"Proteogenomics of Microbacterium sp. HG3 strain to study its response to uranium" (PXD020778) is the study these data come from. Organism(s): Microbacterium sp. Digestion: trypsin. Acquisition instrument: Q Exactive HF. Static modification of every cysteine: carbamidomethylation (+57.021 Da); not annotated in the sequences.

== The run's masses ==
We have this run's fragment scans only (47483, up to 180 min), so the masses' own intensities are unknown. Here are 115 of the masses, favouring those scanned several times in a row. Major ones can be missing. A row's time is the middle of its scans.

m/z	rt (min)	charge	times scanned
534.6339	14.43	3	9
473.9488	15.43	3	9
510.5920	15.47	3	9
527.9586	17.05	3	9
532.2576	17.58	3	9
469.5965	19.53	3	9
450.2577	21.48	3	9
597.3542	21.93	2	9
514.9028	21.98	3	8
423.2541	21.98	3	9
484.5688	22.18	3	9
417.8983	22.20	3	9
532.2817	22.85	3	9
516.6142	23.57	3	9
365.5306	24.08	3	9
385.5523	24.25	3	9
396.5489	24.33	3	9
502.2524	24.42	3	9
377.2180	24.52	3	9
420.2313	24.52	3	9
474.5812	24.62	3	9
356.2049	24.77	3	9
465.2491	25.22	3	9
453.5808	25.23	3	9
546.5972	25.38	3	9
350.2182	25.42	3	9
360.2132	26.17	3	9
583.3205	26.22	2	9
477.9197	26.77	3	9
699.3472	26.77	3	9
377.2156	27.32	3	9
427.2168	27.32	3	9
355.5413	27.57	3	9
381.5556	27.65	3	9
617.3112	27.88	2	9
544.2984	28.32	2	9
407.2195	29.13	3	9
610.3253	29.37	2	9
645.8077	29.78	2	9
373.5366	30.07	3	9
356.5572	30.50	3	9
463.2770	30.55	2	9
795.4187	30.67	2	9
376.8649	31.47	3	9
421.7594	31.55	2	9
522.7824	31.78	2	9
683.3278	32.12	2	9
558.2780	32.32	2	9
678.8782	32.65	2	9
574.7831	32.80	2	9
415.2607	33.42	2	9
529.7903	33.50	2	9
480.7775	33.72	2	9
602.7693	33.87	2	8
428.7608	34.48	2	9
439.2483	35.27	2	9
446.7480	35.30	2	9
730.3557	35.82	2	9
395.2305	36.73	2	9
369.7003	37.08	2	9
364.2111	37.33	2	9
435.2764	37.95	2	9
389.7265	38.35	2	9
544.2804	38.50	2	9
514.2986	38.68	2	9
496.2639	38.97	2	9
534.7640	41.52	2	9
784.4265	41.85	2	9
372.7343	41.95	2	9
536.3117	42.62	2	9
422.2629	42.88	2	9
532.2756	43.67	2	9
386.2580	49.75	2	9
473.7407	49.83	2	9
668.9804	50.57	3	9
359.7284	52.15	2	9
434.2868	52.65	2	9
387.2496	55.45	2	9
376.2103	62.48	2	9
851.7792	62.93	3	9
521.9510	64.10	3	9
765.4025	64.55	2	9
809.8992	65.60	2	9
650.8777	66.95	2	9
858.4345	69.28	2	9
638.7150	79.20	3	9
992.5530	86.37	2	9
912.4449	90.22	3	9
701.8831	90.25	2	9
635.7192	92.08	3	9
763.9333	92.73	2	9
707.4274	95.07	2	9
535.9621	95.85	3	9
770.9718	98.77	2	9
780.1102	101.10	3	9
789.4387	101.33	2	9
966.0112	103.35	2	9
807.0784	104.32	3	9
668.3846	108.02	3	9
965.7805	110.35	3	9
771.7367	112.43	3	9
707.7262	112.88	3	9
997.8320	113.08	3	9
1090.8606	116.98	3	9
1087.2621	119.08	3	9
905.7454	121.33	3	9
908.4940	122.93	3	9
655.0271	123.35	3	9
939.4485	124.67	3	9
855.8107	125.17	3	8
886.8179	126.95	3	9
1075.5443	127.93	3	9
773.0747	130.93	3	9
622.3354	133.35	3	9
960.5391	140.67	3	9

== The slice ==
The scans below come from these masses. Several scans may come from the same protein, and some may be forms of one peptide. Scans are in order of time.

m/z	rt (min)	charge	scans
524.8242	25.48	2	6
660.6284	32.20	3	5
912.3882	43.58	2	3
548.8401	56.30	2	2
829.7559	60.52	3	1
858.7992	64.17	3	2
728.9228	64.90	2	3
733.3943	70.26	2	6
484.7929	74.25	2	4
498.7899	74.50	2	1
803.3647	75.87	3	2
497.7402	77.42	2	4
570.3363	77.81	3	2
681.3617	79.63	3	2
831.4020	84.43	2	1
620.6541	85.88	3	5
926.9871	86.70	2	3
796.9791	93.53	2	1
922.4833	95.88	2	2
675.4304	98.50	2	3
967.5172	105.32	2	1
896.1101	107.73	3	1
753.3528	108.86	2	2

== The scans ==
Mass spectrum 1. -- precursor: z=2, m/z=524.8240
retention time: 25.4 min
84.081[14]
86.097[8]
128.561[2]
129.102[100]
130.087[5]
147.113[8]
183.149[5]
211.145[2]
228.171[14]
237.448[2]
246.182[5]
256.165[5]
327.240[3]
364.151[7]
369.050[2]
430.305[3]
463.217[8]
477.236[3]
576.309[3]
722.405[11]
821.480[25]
Peaks accounted for:
y1+ +K: 147.11
y2+ +V: 246.18
y4+ +AI: 430.31
y6+ +YE: 722.41
y7+ +V: 821.48
b2+ +VK: 228.17
b3+ +V: 327.24
y1-H2O+: 129.10
y1-NH3+: 130.09
b2-NH3+: 211.15
internal YEA: 364.15
internal VYEA: 463.22
internal YEAI: 477.24
immonium K-NH3: 84.08
immonium L/I: 86.10
Hits:
1. VKVYEAIVK: almost certain, 99%
From: DNA-directed RNA polymerase subunit beta (NMQ05_03935, A0ACD4B8C8, Microbacterium maritypicum)

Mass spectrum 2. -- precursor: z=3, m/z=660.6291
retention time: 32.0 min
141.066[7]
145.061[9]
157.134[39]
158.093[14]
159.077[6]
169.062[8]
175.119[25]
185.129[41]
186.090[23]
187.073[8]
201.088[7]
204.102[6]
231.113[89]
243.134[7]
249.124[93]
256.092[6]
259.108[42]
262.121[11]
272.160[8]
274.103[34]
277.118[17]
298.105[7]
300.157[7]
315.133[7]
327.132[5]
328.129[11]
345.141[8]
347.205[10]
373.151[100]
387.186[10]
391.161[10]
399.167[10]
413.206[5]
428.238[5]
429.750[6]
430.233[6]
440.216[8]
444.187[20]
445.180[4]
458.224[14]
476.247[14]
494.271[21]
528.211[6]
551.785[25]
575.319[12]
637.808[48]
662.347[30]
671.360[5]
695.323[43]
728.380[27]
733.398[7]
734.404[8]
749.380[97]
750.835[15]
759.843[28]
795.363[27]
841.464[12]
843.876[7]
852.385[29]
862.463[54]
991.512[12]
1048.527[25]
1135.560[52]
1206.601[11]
Peaks accounted for:
y1+ +R: 175.12
y8++: 429.75
y9++ +E: 494.27
y10++ +D: 551.79
y12++ +GD: 637.81
y13++ +D: 695.32
y14++ +E: 759.84
y15++ +A: 795.36
y16++ +N: 852.39
b2+ +EF: 277.12
b3+ +N: 391.16
y1-NH3+: 158.09
y3-NH3+: 428.24
y6-NH3+: 671.36
y7-NH3+: 728.38
y8-NH3+: 841.46
y14-H2O++: 750.84
y16-NH3++: 843.88
b2-H2O+: 259.11
b3-H2O+: 373.15
b4-H2O+: 444.19
a2+: 249.12
internal GS: 145.06
internal AE: 201.09
internal EL: 243.13
internal FN: 262.12
internal ELG: 300.16
internal NAE: 315.13
internal ELGS: 387.19
Hits:
1. EFNAEDGDDELGSGVNRR: almost certain, 99%
From: DNA-directed RNA polymerase subunit beta (NMQ05_03935, A0ACD4B8C8, Microbacterium maritypicum)
Looks chimeric with: LASGEISSVEATR (2+), giving b2+ 185.13, b3+ 272.16, y3+ 347.21, b5+ 458.22, y4+ 476.25, y5+ 575.32, y6+ 662.35, y7+ 749.38, y8+ 862.46, y9+ 991.51, y10+ 1048.53, y11+ 1135.56, y12+ 1206.60

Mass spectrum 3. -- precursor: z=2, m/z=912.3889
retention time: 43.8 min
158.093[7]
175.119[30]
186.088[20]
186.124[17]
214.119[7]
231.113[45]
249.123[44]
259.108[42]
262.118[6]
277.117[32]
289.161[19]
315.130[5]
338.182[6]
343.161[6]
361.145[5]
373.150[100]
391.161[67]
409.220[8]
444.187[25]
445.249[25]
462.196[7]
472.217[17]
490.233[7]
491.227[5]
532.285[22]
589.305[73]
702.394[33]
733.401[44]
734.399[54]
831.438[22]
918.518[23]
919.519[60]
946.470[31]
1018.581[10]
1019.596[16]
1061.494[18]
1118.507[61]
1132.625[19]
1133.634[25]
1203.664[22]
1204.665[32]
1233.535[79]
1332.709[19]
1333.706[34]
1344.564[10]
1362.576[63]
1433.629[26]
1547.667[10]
Against scan 2, this peptide measures about 156.10 Da lighter. Shared peaks include scan 2's b2+, b3+ and y1+.
Peaks accounted for:
y1+ +R: 175.12
y2+ +N: 289.16
y4+ +GV: 445.25
y5+ +S: 532.29
y6+ +G: 589.31
y7+ +L: 702.39
y8+ +E: 831.44
y9+ +D: 946.47
y10+ +D: 1061.49
y11+ +G: 1118.51
y12+ +D: 1233.54
y13+ +E: 1362.58
y14+ +A: 1433.63
y15+ +N: 1547.67
b2+ +EF: 277.12
b3+ +N: 391.16
b4+ +A: 462.20
y1-NH3+: 158.09
y13-H2O+: 1344.56
b2-H2O+: 259.11
b3-H2O+: 373.15
b4-H2O+: 444.19
a2+: 249.12
internal NA: 186.09
internal VN-CO: 186.12
internal VN: 214.12
internal FN: 262.12
internal NAE: 315.13
Hits:
1. EFNAEDGDDELGSGVNR: almost certain, 99%
From: DNA-directed RNA polymerase subunit beta (NMQ05_03935, A0ACD4B8C8, Microbacterium maritypicum)

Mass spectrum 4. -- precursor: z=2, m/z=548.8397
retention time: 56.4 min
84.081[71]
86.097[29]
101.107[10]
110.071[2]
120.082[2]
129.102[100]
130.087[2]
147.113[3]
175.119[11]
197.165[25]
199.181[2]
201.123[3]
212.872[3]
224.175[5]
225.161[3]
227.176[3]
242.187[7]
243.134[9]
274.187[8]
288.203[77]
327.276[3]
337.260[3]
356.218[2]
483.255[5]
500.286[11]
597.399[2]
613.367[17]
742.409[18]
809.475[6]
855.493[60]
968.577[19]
Peaks accounted for:
y1+ +R: 175.12
y2+ +L: 288.20
y4+ +PD: 500.29
y5+ +L: 613.37
y6+ +E: 742.41
y7+ +L: 855.49
y8+ +I: 968.58
b2+ +KI: 242.19
b5+ +LEL: 597.40
b7+ +PD: 809.48
y4-NH3+: 483.26
b2-H2O+: 224.18
b2-NH3+: 225.16
b3-H2O+: 337.26
a1+: 101.11
a3+: 327.28
internal IL-CO: 199.18
internal IL: 227.18
internal LE: 243.13
internal ILE: 356.22
immonium K-NH3: 84.08
immonium L/I: 86.10
Hits:
1. KILELPDLR: almost certain, 99%
From: a variant or close relative of Aspartate-semialdehyde dehydrogenase (NMQ05_13960, A0ACD4B3T0, Microbacterium maritypicum)

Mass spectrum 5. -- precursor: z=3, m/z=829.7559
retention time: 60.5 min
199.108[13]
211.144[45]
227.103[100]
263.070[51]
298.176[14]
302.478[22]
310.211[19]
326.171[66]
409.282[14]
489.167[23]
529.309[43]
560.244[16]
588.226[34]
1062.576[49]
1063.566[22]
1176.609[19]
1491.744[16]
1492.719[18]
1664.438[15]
Peaks accounted for:
y4+: 529.31
y9+: 1062.58
y10+ +N: 1176.61
y13+ +SEV: 1491.74
b2+ +M(+15.99)D: 263.07
b4+ +PE: 489.17
b5+ +V: 588.23
internal VPL: 310.21
internal PEV: 326.17
internal VPLV: 409.28
Hits:
1. M(+15.99)DPEVPLVVSEVNPHAIDERPK: highly likely, 90%
From: Aspartate-semialdehyde dehydrogenase (NMQ05_13960, A0ACD4B3T0, Microbacterium maritypicum)

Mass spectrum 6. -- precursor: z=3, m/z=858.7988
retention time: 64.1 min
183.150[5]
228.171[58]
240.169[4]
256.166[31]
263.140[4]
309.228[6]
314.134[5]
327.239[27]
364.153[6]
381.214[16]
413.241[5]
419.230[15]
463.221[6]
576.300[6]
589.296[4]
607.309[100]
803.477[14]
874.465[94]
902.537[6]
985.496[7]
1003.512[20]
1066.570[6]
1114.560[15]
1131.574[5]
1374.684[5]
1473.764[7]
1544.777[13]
Peaks accounted for:
y3+ +SFK: 381.21
y5+ +PE: 607.31
y8+ +PGI: 874.47
y9+ +E: 1003.51
y10+ +Q: 1131.57
y14+: 1544.78
b2+ +VK: 228.17
b3+ +V: 327.24
b7+: 803.48
b8+ +V: 902.54
y5-H2O+: 589.30
y9-H2O+: 985.50
y10-NH3+: 1114.56
b3-H2O+: 309.23
internal VY: 263.14
internal PES: 314.13
internal YEA: 364.15
internal EAIV: 413.24
internal VYEA: 463.22
Hits:
1. VKVYEAIVKGENIQEPGIPESFK: highly likely, 90%
From: DNA-directed RNA polymerase subunit beta (NMQ05_03935, A0ACD4B8C8, Microbacterium maritypicum)

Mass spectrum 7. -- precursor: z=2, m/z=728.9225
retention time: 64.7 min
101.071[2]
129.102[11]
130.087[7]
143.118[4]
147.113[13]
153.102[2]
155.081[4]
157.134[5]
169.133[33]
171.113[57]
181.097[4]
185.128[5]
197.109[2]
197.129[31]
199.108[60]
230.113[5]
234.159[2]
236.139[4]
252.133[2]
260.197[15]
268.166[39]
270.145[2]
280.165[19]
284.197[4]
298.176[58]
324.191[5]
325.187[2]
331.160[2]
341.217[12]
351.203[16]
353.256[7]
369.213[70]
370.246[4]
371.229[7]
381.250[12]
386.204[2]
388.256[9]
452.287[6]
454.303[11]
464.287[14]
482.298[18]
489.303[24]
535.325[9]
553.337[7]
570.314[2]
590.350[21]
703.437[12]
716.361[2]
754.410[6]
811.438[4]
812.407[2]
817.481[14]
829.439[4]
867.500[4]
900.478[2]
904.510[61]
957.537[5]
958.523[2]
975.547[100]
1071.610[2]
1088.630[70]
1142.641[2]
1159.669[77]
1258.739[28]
Peaks accounted for:
y1+ +K: 147.11
y2+ +L: 260.20
y3+ +Q: 388.26
y4+ +T: 489.30
y5+ +T: 590.35
y6+ +L: 703.44
y7+ +N: 817.48
y8+ +S: 904.51
y9+ +A: 975.55
y10+ +L: 1088.63
y11+ +A: 1159.67
y12+ +V: 1258.74
b2+ +TP: 199.11
b3+ +V: 298.18
b4+ +A: 369.21
b5+ +L: 482.30
b6+ +A: 553.34
b8+ +SN: 754.41
b9+ +L: 867.50
y1-H2O+: 129.10
y1-NH3+: 130.09
y3-H2O+: 370.25
y3-NH3+: 371.23
y9-H2O+: 957.54
y9-NH3+: 958.52
y10-NH3+: 1071.61
y11-NH3+: 1142.64
b2-H2O+: 181.10
b3-H2O+: 280.17
b4-H2O+: 351.20
b5-H2O+: 464.29
b6-H2O+: 535.33
a2+: 171.11
a4+: 341.22
a5+: 454.30
internal AL-CO: 157.13
internal PV-CO: 169.13
internal AL: 185.13
internal PV: 197.13
internal TQ: 230.11
internal PVA: 268.17
internal VAL: 284.20
internal TTQ: 331.16
internal PVAL: 381.25
internal LASN: 386.20
internal PVALA: 452.29
immonium Q: 101.07
Hits:
1. TPVALASNLTTQLK: almost certain, 99%

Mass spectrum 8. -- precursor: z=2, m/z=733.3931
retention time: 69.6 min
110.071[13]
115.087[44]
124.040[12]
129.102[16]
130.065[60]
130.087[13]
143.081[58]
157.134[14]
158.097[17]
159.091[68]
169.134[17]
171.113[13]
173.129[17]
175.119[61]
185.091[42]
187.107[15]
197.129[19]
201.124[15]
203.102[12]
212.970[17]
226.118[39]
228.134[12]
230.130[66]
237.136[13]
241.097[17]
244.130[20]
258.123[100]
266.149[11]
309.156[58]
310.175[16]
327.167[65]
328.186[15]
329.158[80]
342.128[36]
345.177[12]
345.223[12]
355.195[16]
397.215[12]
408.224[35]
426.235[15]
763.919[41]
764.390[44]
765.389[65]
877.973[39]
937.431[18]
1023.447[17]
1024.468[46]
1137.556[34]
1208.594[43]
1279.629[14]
Peaks accounted for: no assignments
Hits: none found

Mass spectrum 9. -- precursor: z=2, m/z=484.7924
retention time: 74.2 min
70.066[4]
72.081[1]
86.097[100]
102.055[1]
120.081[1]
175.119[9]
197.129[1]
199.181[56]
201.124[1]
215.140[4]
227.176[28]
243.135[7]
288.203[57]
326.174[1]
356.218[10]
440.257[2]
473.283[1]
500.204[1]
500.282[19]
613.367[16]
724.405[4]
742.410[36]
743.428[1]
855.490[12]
Against scan 4, this peptide measures about 128.09 Da lighter. Recurring here: scan 4's y1+, y2+, y4+, y5+, y6+ and y7+.
Peaks accounted for:
y1+ +R: 175.12
y2+ +L: 288.20
y4+ +PD: 500.28
y5+ +L: 613.37
y6+ +E: 742.41
y7+ +L: 855.49
b2+ +IL: 227.18
b3+ +E: 356.22
y6-H2O+: 724.41
a2+: 199.18
internal LE-CO: 215.14
internal LE: 243.14
immonium P: 70.07
immonium L/I: 86.10
immonium E: 102.06
Hits:
1. ILELPDLR: almost certain, 99%
From: a variant or close relative of Aspartate-semialdehyde dehydrogenase (NMQ05_13960, A0ACD4B3T0, Microbacterium maritypicum)

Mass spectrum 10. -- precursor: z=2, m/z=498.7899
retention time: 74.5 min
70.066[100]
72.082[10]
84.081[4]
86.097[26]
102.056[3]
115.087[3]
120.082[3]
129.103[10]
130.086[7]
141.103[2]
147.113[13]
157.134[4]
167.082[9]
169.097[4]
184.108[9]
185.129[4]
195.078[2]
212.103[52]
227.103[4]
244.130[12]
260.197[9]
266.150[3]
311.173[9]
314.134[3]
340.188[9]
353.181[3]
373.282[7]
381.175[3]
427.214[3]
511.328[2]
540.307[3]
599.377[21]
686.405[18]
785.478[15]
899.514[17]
Peaks accounted for:
y1+ +K: 147.11
y2+ +L: 260.20
y3+ +L: 373.28
y5+ +PE: 599.38
y6+ +S: 686.41
y7+ +V: 785.48
y8+ +N: 899.51
b2+ +PN: 212.10
b3+ +V: 311.17
y1-H2O+: 129.10
y1-NH3+: 130.09
b2-NH3+: 195.08
b4-NH3+: 381.18
a2+: 184.11
internal PE: 227.10
internal SPE: 314.13
internal PEL: 340.19
immonium P: 70.07
immonium V: 72.08
immonium K-NH3: 84.08
immonium L/I: 86.10
immonium E: 102.06
Hits:
1. PNVSPELLK: almost certain, 99%
From: DNA-directed RNA polymerase subunit beta (NMQ05_03935, A0ACD4B8C8, Microbacterium maritypicum)

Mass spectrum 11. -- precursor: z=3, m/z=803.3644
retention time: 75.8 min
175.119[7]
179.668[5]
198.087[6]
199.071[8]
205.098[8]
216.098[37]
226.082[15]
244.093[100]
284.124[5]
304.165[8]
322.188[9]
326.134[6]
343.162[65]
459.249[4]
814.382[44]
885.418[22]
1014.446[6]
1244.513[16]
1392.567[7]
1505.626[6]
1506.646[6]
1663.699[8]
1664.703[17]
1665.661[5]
Peaks accounted for:
y1+ +R: 175.12
y2+ +F: 322.19
y3+ +H: 459.25
y6+ +PEE: 814.38
y7+ +A: 885.42
y10+ +DDE: 1244.51
y12+ +NF: 1505.63
y14+ +SA: 1663.70
b2+ +NE: 244.09
b3+ +V: 343.16
b2-H2O+: 226.08
b3-NH3+: 326.13
b14-NH3+: 1506.65
a2+: 216.10
internal GF: 205.10
internal VGF: 304.17
Hits:
1. NEVVGFVSANFDDEAPEEHFR: almost certain, 99%

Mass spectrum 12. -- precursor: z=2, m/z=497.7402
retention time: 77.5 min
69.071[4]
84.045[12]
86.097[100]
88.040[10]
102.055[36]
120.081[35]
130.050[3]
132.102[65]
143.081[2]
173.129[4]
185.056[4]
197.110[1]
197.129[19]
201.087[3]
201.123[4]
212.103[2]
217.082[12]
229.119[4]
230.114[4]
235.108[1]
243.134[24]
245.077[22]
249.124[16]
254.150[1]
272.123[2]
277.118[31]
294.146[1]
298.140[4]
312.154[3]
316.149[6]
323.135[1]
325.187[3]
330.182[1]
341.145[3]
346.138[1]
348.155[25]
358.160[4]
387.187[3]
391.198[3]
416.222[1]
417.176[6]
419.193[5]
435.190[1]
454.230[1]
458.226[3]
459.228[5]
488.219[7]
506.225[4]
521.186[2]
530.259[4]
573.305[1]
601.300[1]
Peaks accounted for:
y1+ +I: 132.10
b2+ +FE: 277.12
b3+ +A: 348.16
b4+ +A: 419.19
b5+ +S: 506.23
y2-H2O+: 243.13
y3-H2O+: 358.16
b5-H2O+: 488.22
b6-H2O+: 601.30
a2+: 249.12
a4+: 391.20
internal AA: 143.08
internal SI-CO: 173.13
internal EA: 201.09
internal SI: 201.12
internal AAS-H2O: 212.10
internal DE-CO: 217.08
internal ID: 229.12
internal AAS: 230.11
internal DE: 245.08
internal EAA: 272.12
internal SID-H2O: 298.14
internal SID: 316.15
internal ASID: 387.19
immonium E-H2O: 84.05
immonium L/I: 86.10
immonium D: 88.04
immonium E: 102.06
immonium F: 120.08
Hits:
1. FEAASIDEI: almost certain, 98%
From: DNA-directed RNA polymerase subunit beta (NMQ05_03935, A0ACD4B8C8, Microbacterium maritypicum)

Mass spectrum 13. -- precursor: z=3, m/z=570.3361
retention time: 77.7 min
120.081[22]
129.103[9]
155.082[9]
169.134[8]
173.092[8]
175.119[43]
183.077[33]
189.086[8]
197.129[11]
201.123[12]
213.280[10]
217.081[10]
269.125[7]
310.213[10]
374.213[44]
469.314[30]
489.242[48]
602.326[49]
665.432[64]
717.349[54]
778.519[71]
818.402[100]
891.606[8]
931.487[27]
Peaks accounted for:
y1+ +R: 175.12
y3+ +QA: 374.21
y4+ +D: 489.24
y5+ +L: 602.33
y6+ +D: 717.35
y7+ +T: 818.40
y8+ +I: 931.49
b4+: 469.31
b6+ +PV: 665.43
b7+ +L: 778.52
b8+ +I: 891.61
internal VP-CO: 169.13
internal TD-CO: 189.09
internal VP: 197.13
internal TD: 217.08
internal PVL: 310.21
Hits:
1. KLQVPVLITDLDQAR: almost certain, 99%
From: 3-hydroxyacyl-CoA dehydrogenase (MLI01_19590, A0A4Y4B9V7, Microbacterium maritypicum)

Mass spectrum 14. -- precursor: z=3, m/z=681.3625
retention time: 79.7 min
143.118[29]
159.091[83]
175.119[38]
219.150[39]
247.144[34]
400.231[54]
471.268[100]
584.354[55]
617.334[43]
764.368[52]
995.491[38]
Peaks accounted for:
y1+ +R: 175.12
y4+ +PGA: 400.23
y5+ +A: 471.27
y6+ +L: 584.35
immonium W: 159.09
Hits:
1. LTATVTDSAGGVQAWLAPGAR: about even, 60%
2. something unlisted: about even, 40%
From: FHA domain-containing protein (F6W70_12145, A0AAD3X150, Microbacterium maritypicum), if the peptide is right

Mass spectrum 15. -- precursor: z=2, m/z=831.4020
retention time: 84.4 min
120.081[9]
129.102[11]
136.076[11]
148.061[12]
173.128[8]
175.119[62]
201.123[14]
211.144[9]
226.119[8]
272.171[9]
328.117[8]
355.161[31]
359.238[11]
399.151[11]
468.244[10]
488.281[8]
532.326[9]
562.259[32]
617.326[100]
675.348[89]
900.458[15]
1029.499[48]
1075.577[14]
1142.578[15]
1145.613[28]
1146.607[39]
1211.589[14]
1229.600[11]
Peaks accounted for:
y1+ +E: 148.06
b4+: 562.26
b5+ +L: 675.35
b7+ +PQ: 900.46
b8+ +E: 1029.50
b9+ +L: 1142.58
b10+ +S: 1229.60
b10-H2O+: 1211.59
internal PQE: 355.16
internal ELPQ: 468.24
immonium F: 120.08
Hits:
1. REFELPQELSLDGE: more likely than not, 75%
2. REFEIPQELSLDGE: less likely, 25%
From: DUF2469 domain-containing protein (NMQ05_09630, A0ACD4B1N6, Microbacterium maritypicum)

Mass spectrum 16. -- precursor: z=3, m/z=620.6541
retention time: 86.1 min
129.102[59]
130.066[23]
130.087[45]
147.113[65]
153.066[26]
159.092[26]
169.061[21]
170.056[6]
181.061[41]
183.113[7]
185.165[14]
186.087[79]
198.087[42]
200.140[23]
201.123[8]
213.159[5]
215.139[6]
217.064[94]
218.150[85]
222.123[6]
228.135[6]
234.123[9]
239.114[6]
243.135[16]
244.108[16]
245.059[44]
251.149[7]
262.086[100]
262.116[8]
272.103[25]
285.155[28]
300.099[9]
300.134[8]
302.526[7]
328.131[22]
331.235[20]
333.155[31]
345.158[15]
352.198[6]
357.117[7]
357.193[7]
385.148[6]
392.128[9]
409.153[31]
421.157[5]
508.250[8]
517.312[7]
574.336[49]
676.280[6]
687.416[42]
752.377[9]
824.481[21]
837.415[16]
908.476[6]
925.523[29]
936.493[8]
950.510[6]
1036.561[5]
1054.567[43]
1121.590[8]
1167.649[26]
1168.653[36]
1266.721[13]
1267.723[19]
Peaks accounted for:
y1+ +K: 147.11
y2+ +A: 218.15
y3+ +I: 331.24
y4+ +W: 517.31
y5+ +G: 574.34
y6+ +L: 687.42
y7+ +H: 824.48
y8+ +T: 925.52
y9+ +E: 1054.57
y10+ +L: 1167.65
y11+ +V: 1266.72
b2+ +M(+15.99)N: 262.09
b3+ +F: 409.15
y1-H2O+: 129.10
y1-NH3+: 130.09
y2-H2O+: 200.14
y2-NH3+: 201.12
y9-H2O+: 1036.56
b2-CH4SO+: 198.09
b2-NH3+: 245.06
b3-CH4SO+: 345.16
b3-NH3+: 392.13
b6-NH3+: 676.28
internal VL-CO: 185.17
internal GQ: 186.09
internal VL: 213.16
internal LE-CO: 215.14
internal QV: 228.14
internal NF-CO: 234.12
internal TH: 239.11
internal LE: 243.14
internal GW: 244.11
internal HL: 251.15
internal NF: 262.12
internal GQV: 285.16
internal FGQ: 333.16
internal THL: 352.20
internal LGW: 357.19
immonium W: 159.09
y10+ iso1: 1168.65
y11+ iso1: 1267.72
Hits:
1. M(+15.99)NFGQVLETHLGWIAK: almost certain, 99%
From: DNA-directed RNA polymerase subunit beta (NMQ05_03935, A0ACD4B8C8, Microbacterium maritypicum)

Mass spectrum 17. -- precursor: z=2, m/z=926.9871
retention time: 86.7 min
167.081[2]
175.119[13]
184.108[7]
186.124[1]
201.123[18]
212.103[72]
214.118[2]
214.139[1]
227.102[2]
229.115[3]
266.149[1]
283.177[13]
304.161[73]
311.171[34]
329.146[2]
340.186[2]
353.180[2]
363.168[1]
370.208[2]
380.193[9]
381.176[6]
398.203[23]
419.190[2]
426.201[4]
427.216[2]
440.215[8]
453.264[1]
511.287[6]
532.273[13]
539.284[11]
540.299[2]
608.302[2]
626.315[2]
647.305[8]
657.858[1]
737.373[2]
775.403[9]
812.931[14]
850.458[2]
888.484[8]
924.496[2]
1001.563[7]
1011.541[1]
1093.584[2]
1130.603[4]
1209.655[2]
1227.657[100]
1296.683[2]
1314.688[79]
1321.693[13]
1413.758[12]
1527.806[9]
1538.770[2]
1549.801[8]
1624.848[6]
Peaks accounted for:
y1+ +R: 175.12
y2+ +E: 304.16
y3+ +D: 419.19
y4+ +L: 532.27
y5+ +D: 647.31
y6+ +K: 775.40
y7+ +L: 888.48
y8+ +L: 1001.56
y9+ +E: 1130.60
y10+ +P: 1227.66
y11+ +S: 1314.69
y11++: 657.86
y12+ +V: 1413.76
y13+ +N: 1527.81
y14+ +P: 1624.85
y14++: 812.93
b2+ +DL: 229.12
b4+ +PN: 440.22
b5+ +V: 539.28
b6+ +S: 626.32
b12+: 1321.69
b14+ +LD: 1549.80
y10-H2O+: 1209.66
y11-H2O+: 1296.68
b6-H2O+: 608.30
a2+: 201.12
a5+: 511.29
internal PN-CO: 184.11
internal NV-CO: 186.12
internal PN: 212.10
internal NV: 214.12
internal PE: 227.10
internal PNV: 311.17
internal PEL: 340.19
internal PNVS: 398.20
internal SPEL: 427.22
Hits:
1. DLPNVSPELLKDLDER: almost certain, 99%
From: DNA-directed RNA polymerase subunit beta (NMQ05_03935, A0ACD4B8C8, Microbacterium maritypicum)

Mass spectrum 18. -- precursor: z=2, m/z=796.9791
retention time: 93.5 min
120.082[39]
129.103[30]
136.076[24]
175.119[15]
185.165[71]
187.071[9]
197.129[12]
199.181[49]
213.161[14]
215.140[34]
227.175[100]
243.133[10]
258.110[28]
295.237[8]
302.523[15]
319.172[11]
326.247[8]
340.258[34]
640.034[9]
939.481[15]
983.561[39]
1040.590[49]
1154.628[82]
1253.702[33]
Peaks accounted for:
y1+ +R: 175.12
y3+ +GS: 319.17
y9+: 983.56
y10+ +G: 1040.59
y11+ +N: 1154.63
y12+ +V: 1253.70
b2+ +IL: 227.18
b3+ +L: 340.26
a2+: 199.18
internal LV-CO: 185.17
internal LV: 213.16
Hits:
1. ILLVNGPNLNLLGSR: almost certain, 99%

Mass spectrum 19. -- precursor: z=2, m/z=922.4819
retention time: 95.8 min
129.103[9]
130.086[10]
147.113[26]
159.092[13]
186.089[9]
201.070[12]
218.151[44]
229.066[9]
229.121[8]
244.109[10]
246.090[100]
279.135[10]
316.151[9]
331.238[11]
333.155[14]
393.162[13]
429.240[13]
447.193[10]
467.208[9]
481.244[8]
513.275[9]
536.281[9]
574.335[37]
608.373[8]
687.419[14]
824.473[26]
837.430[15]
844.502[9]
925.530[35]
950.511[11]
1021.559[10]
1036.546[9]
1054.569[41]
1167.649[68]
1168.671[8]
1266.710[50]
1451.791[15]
Relative to scan 16, the neutral mass is about 15.99 Da lighter. Recurring here: scan 16's y3+, y5+, y6+, y7+, y8+, y9+, y10+ and y11+. Moved by the same mass: scan 16's b2+ to 246.09, b3+ to 393.16.
Peaks accounted for:
y1+ +K: 147.11
y2+ +A: 218.15
y3+ +I: 331.24
y5+ +GW: 574.34
y6+ +L: 687.42
y7+ +H: 824.47
y8+ +T: 925.53
y9+ +E: 1054.57
y10+ +L: 1167.65
y11+ +V: 1266.71
y13+ +GQ: 1451.79
b2+ +MN: 246.09
b3+ +F: 393.16
y1-H2O+: 129.10
y1-NH3+: 130.09
y9-H2O+: 1036.55
b2-NH3+: 229.07
internal GQ: 186.09
internal GW: 244.11
internal FGQ: 333.16
internal LETH: 481.24
immonium W: 159.09
Hits:
1. MNFGQVLETHLGWIAK: almost certain, 99%
From: DNA-directed RNA polymerase subunit beta (NMQ05_03935, A0ACD4B8C8, Microbacterium maritypicum)

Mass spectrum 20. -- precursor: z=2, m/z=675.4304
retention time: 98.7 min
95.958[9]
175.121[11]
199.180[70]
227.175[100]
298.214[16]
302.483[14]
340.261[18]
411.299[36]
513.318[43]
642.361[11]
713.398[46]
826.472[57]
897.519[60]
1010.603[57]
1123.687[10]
Peaks accounted for:
y1+ +R: 175.12
y4+ +PQL: 513.32
y5+ +E: 642.36
y6+ +A: 713.40
y8+ +AL: 897.52
y9+ +L: 1010.60
y10+ +I: 1123.69
b2+ +LL: 227.18
b3+ +I: 340.26
a2+: 199.18
internal ILA: 298.21
internal LILA: 411.30
Hits:
1. LLILALAEPQLR: almost certain, 99%
From: FHA domain-containing protein (F6W70_12145, A0AAD3X150, Microbacterium maritypicum)

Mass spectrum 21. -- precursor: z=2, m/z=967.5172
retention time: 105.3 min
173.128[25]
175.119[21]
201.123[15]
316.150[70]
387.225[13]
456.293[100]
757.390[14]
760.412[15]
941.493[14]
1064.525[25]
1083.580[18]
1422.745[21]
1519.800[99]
Peaks accounted for:
y1+ +R: 175.12
y4+ +PAL: 456.29
y7+ +DAD: 757.39
y9+ +AL: 941.49
y11+ +AA: 1083.58
y14+ +PEL: 1422.75
y15+ +P: 1519.80
y15++: 760.41
b2+ +TV: 201.12
b3+ +D: 316.15
a2+: 173.13
Hits:
1. TVDVPPELAAALDADPALR: almost certain, 99%

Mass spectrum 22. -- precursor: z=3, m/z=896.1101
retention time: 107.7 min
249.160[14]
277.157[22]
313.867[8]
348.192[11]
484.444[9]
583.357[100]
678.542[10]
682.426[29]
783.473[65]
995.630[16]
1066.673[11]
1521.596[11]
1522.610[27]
Peaks accounted for:
y5+: 583.36
y6+ +V: 682.43
y7+ +T: 783.47
y9+ +VI: 995.63
y10+ +A: 1066.67
b2+ +YL: 277.16
b3+ +A: 348.19
b14+: 1521.60
a2+: 249.16
Hits:
1. YLASSDYGDTEGFDVAVITVPTPLR: highly likely, 90%

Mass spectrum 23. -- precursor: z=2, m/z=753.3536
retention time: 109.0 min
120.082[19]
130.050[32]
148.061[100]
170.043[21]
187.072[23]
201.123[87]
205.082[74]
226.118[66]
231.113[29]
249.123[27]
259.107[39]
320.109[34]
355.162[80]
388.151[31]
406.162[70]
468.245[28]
Peaks accounted for:
y1+ +E: 148.06
y2+ +G: 205.08
y3+ +D: 320.11
b3+ +EFE: 406.16
y1-H2O+: 130.05
y2-H2O+: 187.07
b2-H2O+: 259.11
b3-H2O+: 388.15
a2+: 249.12
internal LS: 201.12
internal PQ: 226.12
internal PQE: 355.16
internal ELPQ: 468.25
immonium F: 120.08
Hits:
1. EFELPQELSLDGE: more likely than not, 65%
2. EFEIPQELSLDGE: less likely, 20%
From: DUF2469 domain-containing protein (NMQ05_09630, A0ACD4B1N6, Microbacterium maritypicum)

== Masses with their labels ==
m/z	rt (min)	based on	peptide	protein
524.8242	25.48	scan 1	VKVYEAIVK	DNA-directed RNA polymerase subunit beta (A0ACD4B8C8)
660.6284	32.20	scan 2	EFNAEDGDDELGSGVNRR	DNA-directed RNA polymerase subunit beta (A0ACD4B8C8)
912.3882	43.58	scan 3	EFNAEDGDDELGSGVNR	DNA-directed RNA polymerase subunit beta (A0ACD4B8C8)
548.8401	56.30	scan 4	KILELPDLR	a variant or close relative of Aspartate-semialdehyde dehydrogenase (A0ACD4B3T0)
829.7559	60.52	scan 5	M(+15.99)DPEVPLVVSEVNPHAIDERPK	Aspartate-semialdehyde dehydrogenase (A0ACD4B3T0)
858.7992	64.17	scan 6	VKVYEAIVKGENIQEPGIPESFK	DNA-directed RNA polymerase subunit beta (A0ACD4B8C8)
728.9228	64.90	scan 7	TPVALASNLTTQLK	-
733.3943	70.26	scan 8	unknown	-
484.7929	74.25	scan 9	ILELPDLR	a variant or close relative of Aspartate-semialdehyde dehydrogenase (A0ACD4B3T0)
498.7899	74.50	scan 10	PNVSPELLK	DNA-directed RNA polymerase subunit beta (A0ACD4B8C8)
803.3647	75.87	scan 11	NEVVGFVSANFDDEAPEEHFR	-
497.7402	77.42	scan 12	FEAASIDEI	DNA-directed RNA polymerase subunit beta (A0ACD4B8C8)
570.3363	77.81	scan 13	KLQVPVLITDLDQAR	3-hydroxyacyl-CoA dehydrogenase (A0A4Y4B9V7)
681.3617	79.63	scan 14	LTATVTDSAGGVQAWLAPGAR (uncertain)	FHA domain-containing protein (A0AAD3X150), if the peptide is right
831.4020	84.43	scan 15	REFELPQELSLDGE (I or L uncertain)	DUF2469 domain-containing protein (A0ACD4B1N6)
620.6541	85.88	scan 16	M(+15.99)NFGQVLETHLGWIAK	DNA-directed RNA polymerase subunit beta (A0ACD4B8C8)
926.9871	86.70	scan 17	DLPNVSPELLKDLDER	DNA-directed RNA polymerase subunit beta (A0ACD4B8C8)
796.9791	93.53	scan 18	ILLVNGPNLNLLGSR	-
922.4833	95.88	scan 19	MNFGQVLETHLGWIAK	DNA-directed RNA polymerase subunit beta (A0ACD4B8C8)
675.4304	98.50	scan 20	LLILALAEPQLR	FHA domain-containing protein (A0AAD3X150)
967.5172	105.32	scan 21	TVDVPPELAAALDADPALR	-
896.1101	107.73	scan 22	YLASSDYGDTEGFDVAVITVPTPLR	-
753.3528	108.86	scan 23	EFELPQELSLDGE (I or L uncertain)	DUF2469 domain-containing protein (A0ACD4B1N6)

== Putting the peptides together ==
- Scans 1, 2, 3, 6, 10, 12, 16, 17 and 19: 8 peptides of DNA-directed RNA polymerase subunit beta (NMQ05_03935, A0ACD4B8C8, Microbacterium maritypicum). These scans cover residues 764-779, 844-861, 919-934, 1090-1112 and 1159-1167 of its 1167 residues.
- Scans 4, 5 and 9: 3 peptides of Aspartate-semialdehyde dehydrogenase (NMQ05_13960, A0ACD4B3T0, Microbacterium maritypicum) or of its close relatives.
- Scans 15 and 23: 2 peptides of DUF2469 domain-containing protein (NMQ05_09630, A0ACD4B1N6, Microbacterium maritypicum). These scans cover residues 95-108 of its 108 residues.